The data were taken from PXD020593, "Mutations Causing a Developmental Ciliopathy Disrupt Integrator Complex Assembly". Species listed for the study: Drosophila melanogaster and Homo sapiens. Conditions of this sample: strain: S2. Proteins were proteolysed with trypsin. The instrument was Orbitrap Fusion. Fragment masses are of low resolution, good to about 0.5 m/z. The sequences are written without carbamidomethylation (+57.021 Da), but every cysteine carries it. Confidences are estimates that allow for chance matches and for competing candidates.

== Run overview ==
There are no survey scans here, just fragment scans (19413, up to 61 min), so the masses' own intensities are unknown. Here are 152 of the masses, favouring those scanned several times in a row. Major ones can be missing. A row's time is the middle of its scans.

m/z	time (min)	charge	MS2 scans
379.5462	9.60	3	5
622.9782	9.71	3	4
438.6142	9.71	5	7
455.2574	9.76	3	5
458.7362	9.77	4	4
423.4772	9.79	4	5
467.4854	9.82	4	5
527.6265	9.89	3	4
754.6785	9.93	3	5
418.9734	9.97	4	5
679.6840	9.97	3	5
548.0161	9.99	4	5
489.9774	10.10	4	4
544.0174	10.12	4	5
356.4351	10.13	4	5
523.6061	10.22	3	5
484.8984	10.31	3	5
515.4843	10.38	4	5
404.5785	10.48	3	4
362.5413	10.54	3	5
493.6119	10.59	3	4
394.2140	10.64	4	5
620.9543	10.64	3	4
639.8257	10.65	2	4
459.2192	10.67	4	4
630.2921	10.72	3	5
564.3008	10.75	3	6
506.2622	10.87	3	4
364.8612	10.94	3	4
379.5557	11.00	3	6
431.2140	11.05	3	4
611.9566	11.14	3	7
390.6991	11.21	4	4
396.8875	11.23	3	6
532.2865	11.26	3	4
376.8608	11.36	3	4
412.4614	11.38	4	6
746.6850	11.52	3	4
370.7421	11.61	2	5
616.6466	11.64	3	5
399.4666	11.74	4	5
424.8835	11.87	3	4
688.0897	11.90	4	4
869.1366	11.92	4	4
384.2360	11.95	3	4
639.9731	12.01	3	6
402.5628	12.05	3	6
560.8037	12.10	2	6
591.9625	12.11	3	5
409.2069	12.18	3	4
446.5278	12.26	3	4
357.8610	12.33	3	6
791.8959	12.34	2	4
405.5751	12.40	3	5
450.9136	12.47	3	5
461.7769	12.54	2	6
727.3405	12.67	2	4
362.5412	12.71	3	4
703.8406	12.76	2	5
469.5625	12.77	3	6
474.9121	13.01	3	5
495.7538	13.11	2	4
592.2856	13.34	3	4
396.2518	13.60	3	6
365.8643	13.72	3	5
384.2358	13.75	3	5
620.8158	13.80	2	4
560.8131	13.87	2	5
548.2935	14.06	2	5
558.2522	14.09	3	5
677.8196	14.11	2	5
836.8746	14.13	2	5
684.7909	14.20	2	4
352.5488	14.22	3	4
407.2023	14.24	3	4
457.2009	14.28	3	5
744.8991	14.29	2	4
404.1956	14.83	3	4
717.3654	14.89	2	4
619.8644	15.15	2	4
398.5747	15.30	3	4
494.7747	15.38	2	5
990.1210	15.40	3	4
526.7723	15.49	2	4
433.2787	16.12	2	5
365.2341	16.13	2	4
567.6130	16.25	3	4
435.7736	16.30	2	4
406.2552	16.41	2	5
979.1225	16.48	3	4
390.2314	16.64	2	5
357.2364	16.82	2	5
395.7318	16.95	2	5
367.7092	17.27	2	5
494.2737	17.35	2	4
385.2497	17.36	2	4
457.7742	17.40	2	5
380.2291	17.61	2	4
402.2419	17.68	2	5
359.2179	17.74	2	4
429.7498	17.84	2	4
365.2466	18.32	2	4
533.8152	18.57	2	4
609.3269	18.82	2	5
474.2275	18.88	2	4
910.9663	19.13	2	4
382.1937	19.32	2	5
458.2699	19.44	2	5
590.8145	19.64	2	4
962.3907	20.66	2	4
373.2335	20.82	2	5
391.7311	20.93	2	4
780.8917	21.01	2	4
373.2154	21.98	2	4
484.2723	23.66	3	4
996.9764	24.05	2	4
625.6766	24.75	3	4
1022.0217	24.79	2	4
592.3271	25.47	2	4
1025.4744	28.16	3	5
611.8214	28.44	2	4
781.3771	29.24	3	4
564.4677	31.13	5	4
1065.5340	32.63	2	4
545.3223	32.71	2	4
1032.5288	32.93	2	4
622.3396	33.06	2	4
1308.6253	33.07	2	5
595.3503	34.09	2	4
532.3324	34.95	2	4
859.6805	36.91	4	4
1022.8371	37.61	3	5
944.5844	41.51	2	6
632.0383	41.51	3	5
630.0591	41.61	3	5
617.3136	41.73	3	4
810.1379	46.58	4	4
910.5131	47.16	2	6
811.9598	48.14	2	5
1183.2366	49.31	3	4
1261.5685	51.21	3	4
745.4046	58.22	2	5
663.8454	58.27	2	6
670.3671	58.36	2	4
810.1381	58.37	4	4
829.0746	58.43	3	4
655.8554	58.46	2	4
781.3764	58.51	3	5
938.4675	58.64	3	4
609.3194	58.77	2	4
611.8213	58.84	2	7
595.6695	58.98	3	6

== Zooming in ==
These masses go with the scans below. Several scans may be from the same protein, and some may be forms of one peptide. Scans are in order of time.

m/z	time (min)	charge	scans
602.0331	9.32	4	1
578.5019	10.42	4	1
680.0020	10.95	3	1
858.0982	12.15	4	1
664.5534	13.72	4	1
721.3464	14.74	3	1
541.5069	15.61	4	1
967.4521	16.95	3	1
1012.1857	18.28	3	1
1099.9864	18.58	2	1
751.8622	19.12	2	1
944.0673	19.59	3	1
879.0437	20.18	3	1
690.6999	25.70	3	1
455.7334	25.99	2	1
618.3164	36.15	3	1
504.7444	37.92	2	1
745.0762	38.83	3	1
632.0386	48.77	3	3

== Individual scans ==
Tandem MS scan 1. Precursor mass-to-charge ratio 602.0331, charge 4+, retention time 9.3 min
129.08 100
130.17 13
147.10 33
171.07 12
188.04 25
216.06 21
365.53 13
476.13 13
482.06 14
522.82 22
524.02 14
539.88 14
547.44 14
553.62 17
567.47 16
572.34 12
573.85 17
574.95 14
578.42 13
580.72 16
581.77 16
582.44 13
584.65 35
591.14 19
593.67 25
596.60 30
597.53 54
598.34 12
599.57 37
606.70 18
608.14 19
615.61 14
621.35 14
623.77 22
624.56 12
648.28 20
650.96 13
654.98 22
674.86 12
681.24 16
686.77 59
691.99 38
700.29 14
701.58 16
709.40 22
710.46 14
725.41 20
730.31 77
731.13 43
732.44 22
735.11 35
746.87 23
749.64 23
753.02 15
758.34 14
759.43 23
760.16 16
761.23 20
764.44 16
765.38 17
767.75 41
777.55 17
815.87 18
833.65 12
Suggested sequence: NTDNGDGSKVEEDGEKPSVGKDK (prob. 99%)
Source protein: Serrate RNA effector molecule homolog (Ars2, Q9V9K7)
Interpreted peaks:
129.08 y1-H2O+
147.10 y1+
188.04 a2+
216.06 b2+
597.53 prec-H2O++++
623.77 b12++
681.24 b13++
709.40 y13++
730.31 y7+
731.13 y7+ M+1
761.23 b8+

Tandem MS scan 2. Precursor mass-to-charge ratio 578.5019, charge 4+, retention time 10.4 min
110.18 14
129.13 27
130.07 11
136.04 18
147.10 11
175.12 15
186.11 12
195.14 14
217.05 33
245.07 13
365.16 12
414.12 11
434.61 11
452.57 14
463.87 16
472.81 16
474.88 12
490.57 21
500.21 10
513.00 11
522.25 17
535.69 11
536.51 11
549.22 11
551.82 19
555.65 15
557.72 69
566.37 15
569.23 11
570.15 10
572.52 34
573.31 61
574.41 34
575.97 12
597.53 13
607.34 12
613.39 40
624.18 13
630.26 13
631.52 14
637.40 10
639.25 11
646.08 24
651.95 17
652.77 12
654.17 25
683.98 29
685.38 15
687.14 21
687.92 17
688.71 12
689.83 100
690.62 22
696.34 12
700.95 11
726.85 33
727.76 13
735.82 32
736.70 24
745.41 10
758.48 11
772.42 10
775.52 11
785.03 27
Suggested sequence: not identified

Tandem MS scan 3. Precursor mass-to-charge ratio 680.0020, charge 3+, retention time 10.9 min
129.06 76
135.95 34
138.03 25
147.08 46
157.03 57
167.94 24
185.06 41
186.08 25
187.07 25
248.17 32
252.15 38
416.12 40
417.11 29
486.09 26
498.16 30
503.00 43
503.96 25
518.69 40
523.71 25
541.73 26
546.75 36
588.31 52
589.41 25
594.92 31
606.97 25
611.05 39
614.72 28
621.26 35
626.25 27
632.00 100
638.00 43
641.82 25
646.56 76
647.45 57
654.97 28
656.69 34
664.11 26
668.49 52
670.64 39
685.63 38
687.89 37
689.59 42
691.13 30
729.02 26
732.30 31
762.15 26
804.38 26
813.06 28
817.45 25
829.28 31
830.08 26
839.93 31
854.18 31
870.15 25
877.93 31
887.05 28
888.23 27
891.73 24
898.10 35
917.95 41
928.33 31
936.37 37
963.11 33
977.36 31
Suggested sequence: AINHNKPSDDEAIESPATK with an M+1 precursor (prob. 99%)
Source protein: Microcephalin, isoform D (MCPH1, E1JH39)
Interpreted peaks:
129.06 y1-H2O+
147.08 y1+
157.03 a2+
185.06 b2+
248.17 y2+
416.12 y4+
486.09 y5-NH3+
503.00 y5+
546.75 b10++
588.31 y11++
611.05 b11++
632.00 y12++ or y6+
646.56 b12++
870.15 y16++
977.36 b9+

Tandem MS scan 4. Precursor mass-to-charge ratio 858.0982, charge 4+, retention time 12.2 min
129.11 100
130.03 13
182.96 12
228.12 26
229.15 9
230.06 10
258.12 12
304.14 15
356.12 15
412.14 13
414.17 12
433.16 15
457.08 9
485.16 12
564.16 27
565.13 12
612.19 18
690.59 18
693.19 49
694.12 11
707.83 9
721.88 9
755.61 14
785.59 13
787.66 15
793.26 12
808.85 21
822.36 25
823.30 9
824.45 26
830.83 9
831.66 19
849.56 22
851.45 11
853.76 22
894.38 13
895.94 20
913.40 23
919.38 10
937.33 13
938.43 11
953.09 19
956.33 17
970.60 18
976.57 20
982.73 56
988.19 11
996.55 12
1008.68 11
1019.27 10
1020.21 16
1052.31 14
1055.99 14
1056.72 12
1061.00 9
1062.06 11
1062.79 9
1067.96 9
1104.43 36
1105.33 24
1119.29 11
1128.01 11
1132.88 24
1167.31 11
Suggested sequence: VKQEPYDEEGVNHHQNQDDDDDEEMEER (prob. 99%)
Source protein: Chronophage, isoform K (Cph, A0A499JF18)
Interpreted peaks:
228.12 b2+
304.14 y2+
356.12 b3+
433.16 y3+
485.16 b4+
564.16 y4+
565.13 y4+ M+1
693.19 y5+
694.12 y5+ M+1
822.36 y6+
823.30 y6+ M+1
853.76 prec-H2O++++
895.94 b15++ or y22+++
937.33 y7+
953.09 b16++ or y15++
982.73 y24+++
1052.31 y8+
1128.01 y18++
1167.31 y9+

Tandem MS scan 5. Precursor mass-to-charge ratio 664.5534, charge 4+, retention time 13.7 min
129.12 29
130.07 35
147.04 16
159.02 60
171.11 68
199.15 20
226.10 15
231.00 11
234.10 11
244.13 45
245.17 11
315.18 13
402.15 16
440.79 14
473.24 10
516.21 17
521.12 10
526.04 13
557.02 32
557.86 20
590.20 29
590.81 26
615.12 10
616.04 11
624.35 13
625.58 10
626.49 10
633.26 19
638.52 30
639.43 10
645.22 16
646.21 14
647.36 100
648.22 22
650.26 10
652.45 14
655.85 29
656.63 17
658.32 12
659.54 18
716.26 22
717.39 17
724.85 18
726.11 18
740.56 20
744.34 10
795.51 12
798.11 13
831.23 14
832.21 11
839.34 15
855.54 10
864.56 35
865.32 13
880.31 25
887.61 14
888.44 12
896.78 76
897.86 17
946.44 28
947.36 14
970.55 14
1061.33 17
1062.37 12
Suggested sequence: KPVRPVNSDGENWDDDDAENSAPK (prob. 99%)
Source protein: Serrate RNA effector molecule homolog (Ars2, Q9V9K7)
Interpreted peaks:
130.07 y1-NH3+
147.04 y1+
159.02 immonium W
226.10 b2+
244.13 y2+
315.18 y3+
402.15 y4+
516.21 y5+
526.04 b10++
638.52 b12-H2O++
645.22 y6+
647.36 b12++ or b17+++
716.26 y7+
740.56 b13++
798.11 b14++
831.23 y8+
855.54 b15++
946.44 y9+
947.36 y9+ M+1
970.55 b17++
1061.33 y10+
1062.37 y10+ M+1

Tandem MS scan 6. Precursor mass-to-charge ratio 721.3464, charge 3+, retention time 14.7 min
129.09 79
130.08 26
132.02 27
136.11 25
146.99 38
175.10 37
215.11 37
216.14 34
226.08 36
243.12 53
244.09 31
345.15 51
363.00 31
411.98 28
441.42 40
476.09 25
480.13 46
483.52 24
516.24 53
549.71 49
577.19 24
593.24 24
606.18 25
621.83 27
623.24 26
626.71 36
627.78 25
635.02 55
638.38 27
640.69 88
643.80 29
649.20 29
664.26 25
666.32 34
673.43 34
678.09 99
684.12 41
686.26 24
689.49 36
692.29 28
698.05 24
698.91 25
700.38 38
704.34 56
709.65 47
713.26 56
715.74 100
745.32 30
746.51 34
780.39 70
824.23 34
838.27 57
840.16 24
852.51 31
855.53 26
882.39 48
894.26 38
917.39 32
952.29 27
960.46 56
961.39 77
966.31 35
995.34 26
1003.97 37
Suggested sequence: IEGTDHNAIISEHNDLGNGR (prob. 99%)
Source protein: F-actin-capping protein subunit alpha (cpa, Q9W2N0)
Interpreted peaks:
175.10 y1+
215.11 a2+
243.12 b2+
476.09 b9++
516.24 y5+ or b5+
606.18 y11++
621.83 y17+++
640.69 b12++ or y18+++
709.65 b13++
745.32 y7+
824.23 y15++ or b15++
838.27 b8+
882.39 y8+
960.46 y18++
966.31 b18++

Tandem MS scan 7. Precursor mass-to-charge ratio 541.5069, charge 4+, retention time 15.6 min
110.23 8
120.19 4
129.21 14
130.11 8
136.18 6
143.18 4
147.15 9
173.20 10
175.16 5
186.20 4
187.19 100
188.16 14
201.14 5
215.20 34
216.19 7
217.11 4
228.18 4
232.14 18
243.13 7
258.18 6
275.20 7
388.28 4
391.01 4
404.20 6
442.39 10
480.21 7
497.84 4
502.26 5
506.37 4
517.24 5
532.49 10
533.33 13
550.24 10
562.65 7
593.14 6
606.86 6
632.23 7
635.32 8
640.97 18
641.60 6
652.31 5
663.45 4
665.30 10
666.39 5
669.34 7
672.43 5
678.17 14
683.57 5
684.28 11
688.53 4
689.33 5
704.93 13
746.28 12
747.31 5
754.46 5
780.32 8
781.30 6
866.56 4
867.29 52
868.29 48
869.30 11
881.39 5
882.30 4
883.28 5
Suggested sequence: IEGTDHNAIISEHNDLGN[Deamidated]GR (prob. 98%)
Source protein: F-actin-capping protein subunit alpha (cpa, Q9W2N0)
Interpreted peaks:
175.16 y1+
215.20 a2+
232.14 y2+
243.13 b2+
404.20 y4+
442.39 y8++
517.24 y5+
550.24 y10++ or y15+++
606.86 y11++
640.97 b12++
663.45 y12++
684.28 y19+++
746.28 y7+
747.31 y7+ M+1
883.28 y8+

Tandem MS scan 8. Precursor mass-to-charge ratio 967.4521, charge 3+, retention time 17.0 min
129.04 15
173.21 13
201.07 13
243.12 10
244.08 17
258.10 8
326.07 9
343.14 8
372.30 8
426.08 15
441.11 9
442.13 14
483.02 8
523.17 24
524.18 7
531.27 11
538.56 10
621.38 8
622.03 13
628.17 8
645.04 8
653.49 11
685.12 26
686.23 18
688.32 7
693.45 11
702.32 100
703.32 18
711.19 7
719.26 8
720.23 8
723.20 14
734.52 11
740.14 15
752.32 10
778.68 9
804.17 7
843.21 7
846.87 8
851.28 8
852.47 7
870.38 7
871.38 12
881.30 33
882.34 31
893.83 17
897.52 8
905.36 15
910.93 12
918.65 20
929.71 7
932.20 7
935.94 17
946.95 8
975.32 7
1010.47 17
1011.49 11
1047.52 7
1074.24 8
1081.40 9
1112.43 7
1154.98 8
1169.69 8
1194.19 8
Suggested sequence: AELGESCQVHEQEPPQAEPVPSQEPK (prob. 90%)
Source protein: Microcephalin, isoform D (MCPH1, E1JH39)
Interpreted peaks:
129.04 y1-H2O+
201.07 b2+
244.08 y2+
343.14 y6++ or a4+
441.11 y8++
685.12 y6+ or b12++
693.45 y13-H2O++
702.32 y13++
719.26 a7+
846.87 b15++
881.30 y8+
1010.47 y9+ or b18++
1081.40 y10+

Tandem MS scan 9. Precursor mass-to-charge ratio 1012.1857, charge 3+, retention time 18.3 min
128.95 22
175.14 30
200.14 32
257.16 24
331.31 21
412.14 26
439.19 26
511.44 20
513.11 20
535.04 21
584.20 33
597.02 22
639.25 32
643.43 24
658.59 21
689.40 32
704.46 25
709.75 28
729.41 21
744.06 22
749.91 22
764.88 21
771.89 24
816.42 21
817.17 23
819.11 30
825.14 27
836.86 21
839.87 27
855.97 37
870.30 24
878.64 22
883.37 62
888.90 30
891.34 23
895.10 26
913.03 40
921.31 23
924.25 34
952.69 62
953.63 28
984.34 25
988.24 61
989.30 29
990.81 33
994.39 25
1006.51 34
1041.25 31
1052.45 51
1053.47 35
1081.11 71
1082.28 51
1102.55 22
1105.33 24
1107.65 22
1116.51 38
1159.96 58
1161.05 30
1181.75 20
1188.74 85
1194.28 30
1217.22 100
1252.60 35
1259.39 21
Suggested sequence: LNTTTAGGSAGGAAGAGAPGSGRPLNPAANAASIR (prob. 99%)
Source protein: Zinc finger protein swm (swm, Q9VIV2)
Interpreted peaks:
175.14 y1+
200.14 a2+
412.14 b4-H2O+
658.59 b17++
704.46 y14++
825.14 y17++
870.30 y9+
888.90 y19++
921.31 b23++
924.25 y20++
984.34 y10+
988.24 b12+ or y22++
1006.51 prec-H2O+++
1052.45 y24++
1081.11 y25++
1102.55 a14+
1107.65 y26-H2O++
1116.51 y26++
1159.96 y27++
1188.74 y28++
1217.22 y29++
1252.60 y30++

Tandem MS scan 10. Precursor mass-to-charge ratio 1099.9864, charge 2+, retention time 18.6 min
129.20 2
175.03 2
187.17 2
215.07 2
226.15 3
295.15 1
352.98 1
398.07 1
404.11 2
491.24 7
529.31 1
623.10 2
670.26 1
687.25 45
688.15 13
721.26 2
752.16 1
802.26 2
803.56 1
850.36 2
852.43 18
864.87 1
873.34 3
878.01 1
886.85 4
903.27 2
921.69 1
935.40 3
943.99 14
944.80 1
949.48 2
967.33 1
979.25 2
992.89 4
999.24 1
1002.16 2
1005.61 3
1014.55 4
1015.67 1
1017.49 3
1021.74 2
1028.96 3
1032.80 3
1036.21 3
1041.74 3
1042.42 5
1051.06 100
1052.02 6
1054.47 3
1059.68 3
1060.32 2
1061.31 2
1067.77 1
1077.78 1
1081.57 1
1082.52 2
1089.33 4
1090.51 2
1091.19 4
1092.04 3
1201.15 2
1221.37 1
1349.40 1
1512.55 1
Suggested sequence: TINS[Phospho]PKEEMSEADPVSTQR (prob. 99%)
Source protein: Serrate RNA effector molecule homolog (Ars2, Q9V9K7)
Interpreted peaks:
175.03 y1+
398.07 b4-H3PO4+
491.24 y4+
687.25 y6+
688.15 y6+ M+1
752.16 b7-H3PO4+
802.26 y7+
850.36 b7+
852.43 y15++
873.34 y8+
886.85 y16-H3PO4++
943.99 y17-H3PO4++
992.89 y17++
1051.06 prec-H3PO4++
1082.52 a9+
1089.33 y10+
1090.51 y10+ M+1

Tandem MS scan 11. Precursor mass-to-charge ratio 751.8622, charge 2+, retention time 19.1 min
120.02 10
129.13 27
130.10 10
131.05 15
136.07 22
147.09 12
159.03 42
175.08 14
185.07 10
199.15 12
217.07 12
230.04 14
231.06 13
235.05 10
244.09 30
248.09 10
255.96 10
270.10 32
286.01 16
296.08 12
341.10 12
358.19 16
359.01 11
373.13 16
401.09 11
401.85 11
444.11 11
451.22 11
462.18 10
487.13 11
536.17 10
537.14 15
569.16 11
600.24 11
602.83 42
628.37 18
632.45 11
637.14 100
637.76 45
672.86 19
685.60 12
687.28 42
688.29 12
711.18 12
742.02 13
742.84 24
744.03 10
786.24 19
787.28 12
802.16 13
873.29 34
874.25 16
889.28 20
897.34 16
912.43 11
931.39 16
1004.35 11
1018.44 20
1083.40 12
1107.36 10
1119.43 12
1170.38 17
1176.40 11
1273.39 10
Suggested sequence: SAAPGDMSVSLENPK (prob. 99%)
Source protein: Zinc finger protein swm (swm, Q9VIV2)
Interpreted peaks:
131.05 a2+
147.09 y1+
159.03 b2+
230.04 b3+
244.09 y2+
341.10 y3-NH3+
358.19 y3+
487.13 y4+
600.24 y5+
637.14 y12++
672.86 y13++
687.28 y6+
688.29 y6+ M+1
742.84 prec-H2O++
786.24 y7+
787.28 y7+ M+1
873.29 y8+
874.25 y8+ M+1
1004.35 y9+
1119.43 y10+
1176.40 y11+
1273.39 y12+

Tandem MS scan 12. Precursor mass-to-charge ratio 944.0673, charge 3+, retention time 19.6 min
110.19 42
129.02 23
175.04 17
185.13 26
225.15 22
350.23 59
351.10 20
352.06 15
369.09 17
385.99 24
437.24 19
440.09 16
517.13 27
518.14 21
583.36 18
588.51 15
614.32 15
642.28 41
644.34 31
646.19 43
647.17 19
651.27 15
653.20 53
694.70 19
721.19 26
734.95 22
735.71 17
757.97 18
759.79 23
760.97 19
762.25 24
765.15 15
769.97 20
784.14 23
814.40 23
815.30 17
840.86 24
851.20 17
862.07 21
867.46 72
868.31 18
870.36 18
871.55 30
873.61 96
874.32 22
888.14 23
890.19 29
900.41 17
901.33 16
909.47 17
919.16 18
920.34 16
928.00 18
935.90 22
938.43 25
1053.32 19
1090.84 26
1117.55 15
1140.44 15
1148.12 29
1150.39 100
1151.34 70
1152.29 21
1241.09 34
Suggested sequence: IVHSVDYYNHCEYPYEDEMPNR (prob. 99%)
Source protein: Serrate RNA effector molecule homolog (Ars2, Q9V9K7)
Interpreted peaks:
110.19 immonium H
175.04 y1+
185.13 a2+
350.23 b3+
351.10 b3+ M+1
369.09 y3-NH3+
385.99 y3+
437.24 b4+
517.13 y4+
646.19 y5+
647.17 y5+ M+1
651.27 b6+
694.70 b11++
814.40 b7+
840.86 b13++
870.36 y13++
873.61 y20+++
890.19 y7+
1053.32 y8+
1090.84 y16++
1148.12 y17++
1150.39 y9+
1151.34 y9+ M+1
1241.09 y19++

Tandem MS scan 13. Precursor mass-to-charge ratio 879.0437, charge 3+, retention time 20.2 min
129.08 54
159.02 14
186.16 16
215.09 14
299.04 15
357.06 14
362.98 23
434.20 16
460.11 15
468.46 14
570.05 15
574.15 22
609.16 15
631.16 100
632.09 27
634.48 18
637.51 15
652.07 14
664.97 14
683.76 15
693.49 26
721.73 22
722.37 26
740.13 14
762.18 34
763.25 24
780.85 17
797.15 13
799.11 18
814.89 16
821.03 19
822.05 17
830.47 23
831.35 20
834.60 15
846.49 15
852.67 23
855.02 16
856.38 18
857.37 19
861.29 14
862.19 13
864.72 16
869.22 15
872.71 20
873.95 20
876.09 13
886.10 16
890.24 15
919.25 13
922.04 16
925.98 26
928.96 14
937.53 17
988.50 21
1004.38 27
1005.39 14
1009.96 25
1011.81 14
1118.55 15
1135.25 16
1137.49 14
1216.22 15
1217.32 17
Suggested sequence: VFWHNDSSGADVGQMNQMGGGGGGGGR (prob. 90%)
Source protein: Zinc finger protein swm (swm, Q9VIV2)
Interpreted peaks:
159.02 immonium W
460.11 y6+
574.15 y8+
631.16 y9+
762.18 y10+
869.22 b7-NH3+
890.24 y11+
919.25 y21++
937.53 b17++
1004.38 y12+
1005.39 y12+ M+1

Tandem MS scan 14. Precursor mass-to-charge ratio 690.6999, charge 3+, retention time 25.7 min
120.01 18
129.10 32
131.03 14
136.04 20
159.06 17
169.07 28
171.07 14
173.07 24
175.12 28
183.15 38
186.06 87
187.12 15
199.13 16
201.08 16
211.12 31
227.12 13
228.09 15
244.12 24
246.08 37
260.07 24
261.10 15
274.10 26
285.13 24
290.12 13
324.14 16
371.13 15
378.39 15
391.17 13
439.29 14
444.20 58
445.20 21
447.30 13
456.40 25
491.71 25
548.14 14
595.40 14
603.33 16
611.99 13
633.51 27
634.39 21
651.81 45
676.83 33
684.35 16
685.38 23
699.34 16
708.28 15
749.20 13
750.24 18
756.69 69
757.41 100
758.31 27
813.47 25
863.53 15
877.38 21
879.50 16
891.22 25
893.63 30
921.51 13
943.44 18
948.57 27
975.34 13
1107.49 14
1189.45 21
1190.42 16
Suggested sequence: GQVCLPIISTENWKPATR (prob. 99%)
Source protein: Ubiquitin-conjugating enzyme E2-18 kDa (Ubc10, Q7K738)
Interpreted peaks:
159.06 immonium W
169.07 b2-NH3+
175.12 y1+
186.06 b2+
285.13 b3+
444.20 y4+
595.40 y10++
651.81 y11++
708.28 y12++
757.41 y13++
813.47 y14++
863.53 b8-H2O+
893.63 y15++
943.44 y16++
948.57 b17++
1189.45 y10+
1190.42 y10+ M+1

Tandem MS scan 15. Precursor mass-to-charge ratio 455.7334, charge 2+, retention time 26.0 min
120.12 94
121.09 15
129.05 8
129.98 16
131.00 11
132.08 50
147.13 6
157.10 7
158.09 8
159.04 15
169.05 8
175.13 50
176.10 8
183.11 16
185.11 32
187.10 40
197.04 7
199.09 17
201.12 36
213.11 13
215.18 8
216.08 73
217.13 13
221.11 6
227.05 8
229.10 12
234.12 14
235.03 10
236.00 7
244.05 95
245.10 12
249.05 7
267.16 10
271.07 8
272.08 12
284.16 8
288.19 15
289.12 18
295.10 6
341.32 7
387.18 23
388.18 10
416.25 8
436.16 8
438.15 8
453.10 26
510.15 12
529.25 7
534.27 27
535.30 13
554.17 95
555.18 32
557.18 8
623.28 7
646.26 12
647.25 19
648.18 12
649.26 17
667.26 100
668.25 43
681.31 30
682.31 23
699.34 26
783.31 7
Suggested sequence: GWITFMR (prob. 95%)
Source protein: Serrate RNA effector molecule homolog (Ars2, Q9V9K7)
Interpreted peaks:
120.12 immonium F
157.10 y1-H2O+
159.04 immonium W
175.13 y1+
216.08 a2+
244.05 b2+
436.16 y3-NH3+
453.10 y3+
554.17 y4+
555.18 y4+ M+1
649.26 y5-H2O+
667.26 y5+
668.25 y5+ M+1

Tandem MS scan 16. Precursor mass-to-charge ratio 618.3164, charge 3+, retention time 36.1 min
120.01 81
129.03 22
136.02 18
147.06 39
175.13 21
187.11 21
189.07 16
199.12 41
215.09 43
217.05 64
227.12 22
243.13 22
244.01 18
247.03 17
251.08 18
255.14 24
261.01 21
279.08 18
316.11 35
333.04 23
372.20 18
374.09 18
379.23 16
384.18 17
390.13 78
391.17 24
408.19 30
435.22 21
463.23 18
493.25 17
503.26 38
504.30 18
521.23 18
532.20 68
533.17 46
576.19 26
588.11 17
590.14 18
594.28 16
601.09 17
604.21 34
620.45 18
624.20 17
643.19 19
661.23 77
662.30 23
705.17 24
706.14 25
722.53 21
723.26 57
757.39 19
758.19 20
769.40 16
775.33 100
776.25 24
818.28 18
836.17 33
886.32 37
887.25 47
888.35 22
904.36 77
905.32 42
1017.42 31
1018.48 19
Suggested sequence: TDVFMELLENGTIGSVK (prob. 99%)
Source protein: Serrate RNA effector molecule homolog (Ars2, Q9V9K7)
Interpreted peaks:
120.01 immonium F
129.03 y1-H2O+
147.06 y1+
189.07 a2+
217.05 b2+
316.11 b3+
333.04 y3+
379.23 y8-H2O++
390.13 y4+
391.17 y4+ M+1
463.23 b4+
503.26 y5+
576.19 b5-H2O+
594.28 b5+
604.21 y6+
661.23 y7+
662.30 y7+ M+1
705.17 b6-H2O+
723.26 b6+
769.40 y14++
775.33 y8+
776.25 y8+ M+1
818.28 b7-H2O+
836.17 b7+
904.36 y9+
905.32 y9+ M+1
1017.42 y10+
1018.48 y10+ M+1

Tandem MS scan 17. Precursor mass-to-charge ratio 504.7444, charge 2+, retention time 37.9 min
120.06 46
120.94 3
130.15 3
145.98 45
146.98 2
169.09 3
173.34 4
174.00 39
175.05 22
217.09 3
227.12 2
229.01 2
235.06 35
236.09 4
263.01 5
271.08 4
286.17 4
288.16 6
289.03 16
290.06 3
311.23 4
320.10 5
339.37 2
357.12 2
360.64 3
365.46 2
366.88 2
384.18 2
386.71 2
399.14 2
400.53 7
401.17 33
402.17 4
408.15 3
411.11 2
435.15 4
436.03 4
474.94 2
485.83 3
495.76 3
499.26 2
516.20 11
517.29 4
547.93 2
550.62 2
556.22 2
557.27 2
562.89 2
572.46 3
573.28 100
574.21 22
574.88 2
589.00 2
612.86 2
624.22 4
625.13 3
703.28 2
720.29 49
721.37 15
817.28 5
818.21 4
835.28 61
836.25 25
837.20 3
Suggested sequence: [Acetyl]-MDFGDLLR (prob. 99%)
Source protein: Protein SPT2 homolog (CG5815, Q8IMP6)
Interpreted peaks:
120.06 immonium F
145.98 a1+
174.00 b1+
175.05 y1+
288.16 y2+
289.03 b2+
360.64 y6++
401.17 y3+
402.17 y3+ M+1
408.15 a3+
516.20 y4+
517.29 y4+ M+1
556.22 y5-NH3+
573.28 y5+
574.21 y5+ M+1
720.29 y6+
721.37 y6+ M+1
835.28 y7+
836.25 y7+ M+1

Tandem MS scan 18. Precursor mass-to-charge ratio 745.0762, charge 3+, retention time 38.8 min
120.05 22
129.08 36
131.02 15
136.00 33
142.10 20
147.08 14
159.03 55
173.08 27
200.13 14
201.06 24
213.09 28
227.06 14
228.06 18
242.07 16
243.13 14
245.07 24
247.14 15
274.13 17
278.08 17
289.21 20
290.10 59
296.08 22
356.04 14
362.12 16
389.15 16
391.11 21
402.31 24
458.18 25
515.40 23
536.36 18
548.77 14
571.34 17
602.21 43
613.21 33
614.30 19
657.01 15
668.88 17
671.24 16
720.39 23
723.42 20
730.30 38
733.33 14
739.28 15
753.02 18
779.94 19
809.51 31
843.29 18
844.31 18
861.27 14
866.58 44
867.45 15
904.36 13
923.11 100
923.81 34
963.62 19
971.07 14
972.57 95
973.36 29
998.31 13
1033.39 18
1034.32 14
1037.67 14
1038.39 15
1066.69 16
Suggested sequence: TGMVLNITELKEAIETVIMK (prob. 99%)
Source protein: 6-pyruvoyl tetrahydrobiopterin synthase (pr, P48611)
Interpreted peaks:
129.08 y1-H2O+
131.02 a2+
147.08 y1+
159.03 b2+
278.08 y2+
290.10 b3+
389.15 b4+
391.11 y3+
720.39 y6+
739.28 prec-H2O+++
753.02 y13++
809.51 y14++
866.58 y15++
904.36 y8+
923.11 y16++
972.57 y17++
1033.39 y9+
1034.32 y9+ M+1
1038.39 y18++
1066.69 y19++

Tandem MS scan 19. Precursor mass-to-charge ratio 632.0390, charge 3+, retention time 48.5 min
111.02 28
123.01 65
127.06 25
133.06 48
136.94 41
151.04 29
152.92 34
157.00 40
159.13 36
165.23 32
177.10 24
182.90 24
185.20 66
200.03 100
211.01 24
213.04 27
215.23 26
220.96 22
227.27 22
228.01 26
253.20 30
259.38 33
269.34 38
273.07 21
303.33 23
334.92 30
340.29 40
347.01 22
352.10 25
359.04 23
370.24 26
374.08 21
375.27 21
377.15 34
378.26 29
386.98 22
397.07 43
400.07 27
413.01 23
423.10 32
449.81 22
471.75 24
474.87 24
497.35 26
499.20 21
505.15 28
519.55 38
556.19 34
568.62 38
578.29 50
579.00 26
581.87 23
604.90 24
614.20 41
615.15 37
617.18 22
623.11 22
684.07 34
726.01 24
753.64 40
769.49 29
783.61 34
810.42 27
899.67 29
Suggested sequence: no reliable match

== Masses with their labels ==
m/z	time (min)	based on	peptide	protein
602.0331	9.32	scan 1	NTDNGDGSKVEEDGEKPSVGKDK	Ars2
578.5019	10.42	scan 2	no label	-
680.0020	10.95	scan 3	AINHNKPSDDEAIESPATK with an M+1 precursor	MCPH1
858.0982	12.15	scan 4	VKQEPYDEEGVNHHQNQDDDDDEEMEER	Cph
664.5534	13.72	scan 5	KPVRPVNSDGENWDDDDAENSAPK	Ars2
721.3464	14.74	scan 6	IEGTDHNAIISEHNDLGNGR	cpa
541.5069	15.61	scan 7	IEGTDHNAIISEHNDLGN[Deamidated]GR	cpa
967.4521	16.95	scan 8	AELGESCQVHEQEPPQAEPVPSQEPK	MCPH1
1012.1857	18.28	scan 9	LNTTTAGGSAGGAAGAGAPGSGRPLNPAANAASIR	swm
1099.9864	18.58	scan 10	TINS[Phospho]PKEEMSEADPVSTQR	Ars2
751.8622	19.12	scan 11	SAAPGDMSVSLENPK	swm
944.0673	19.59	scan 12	IVHSVDYYNHCEYPYEDEMPNR	Ars2
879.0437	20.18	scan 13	VFWHNDSSGADVGQMNQMGGGGGGGGR	swm
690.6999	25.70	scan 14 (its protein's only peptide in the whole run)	GQVCLPIISTENWKPATR	Ubc10 (rests on one peptide)
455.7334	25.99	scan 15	GWITFMR	Ars2
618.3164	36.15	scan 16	TDVFMELLENGTIGSVK	Ars2
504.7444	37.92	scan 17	[Acetyl]-MDFGDLLR	CG5815
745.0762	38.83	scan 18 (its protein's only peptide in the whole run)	TGMVLNITELKEAIETVIMK	pr (rests on one peptide)
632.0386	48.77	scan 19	no label	-

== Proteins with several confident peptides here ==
- Scans 1, 5, 10, 12, 15 and 16: 6 peptides of Serrate RNA effector molecule homolog (Ars2, Q9V9K7). These scans cover residues 227-243, 300-342, 469-491, 559-565 and 718-739 of its 943 residues.
- Scans 3 and 8: 2 peptides of Microcephalin, isoform D (MCPH1, E1JH39). These scans cover residues 342-360 and 667-692 of its 1028 residues.
- Scans 9, 11 and 13: 3 peptides of Zinc finger protein swm (swm, Q9VIV2). These scans cover residues 630-656, 714-748 and 1009-1023 of its 1062 residues.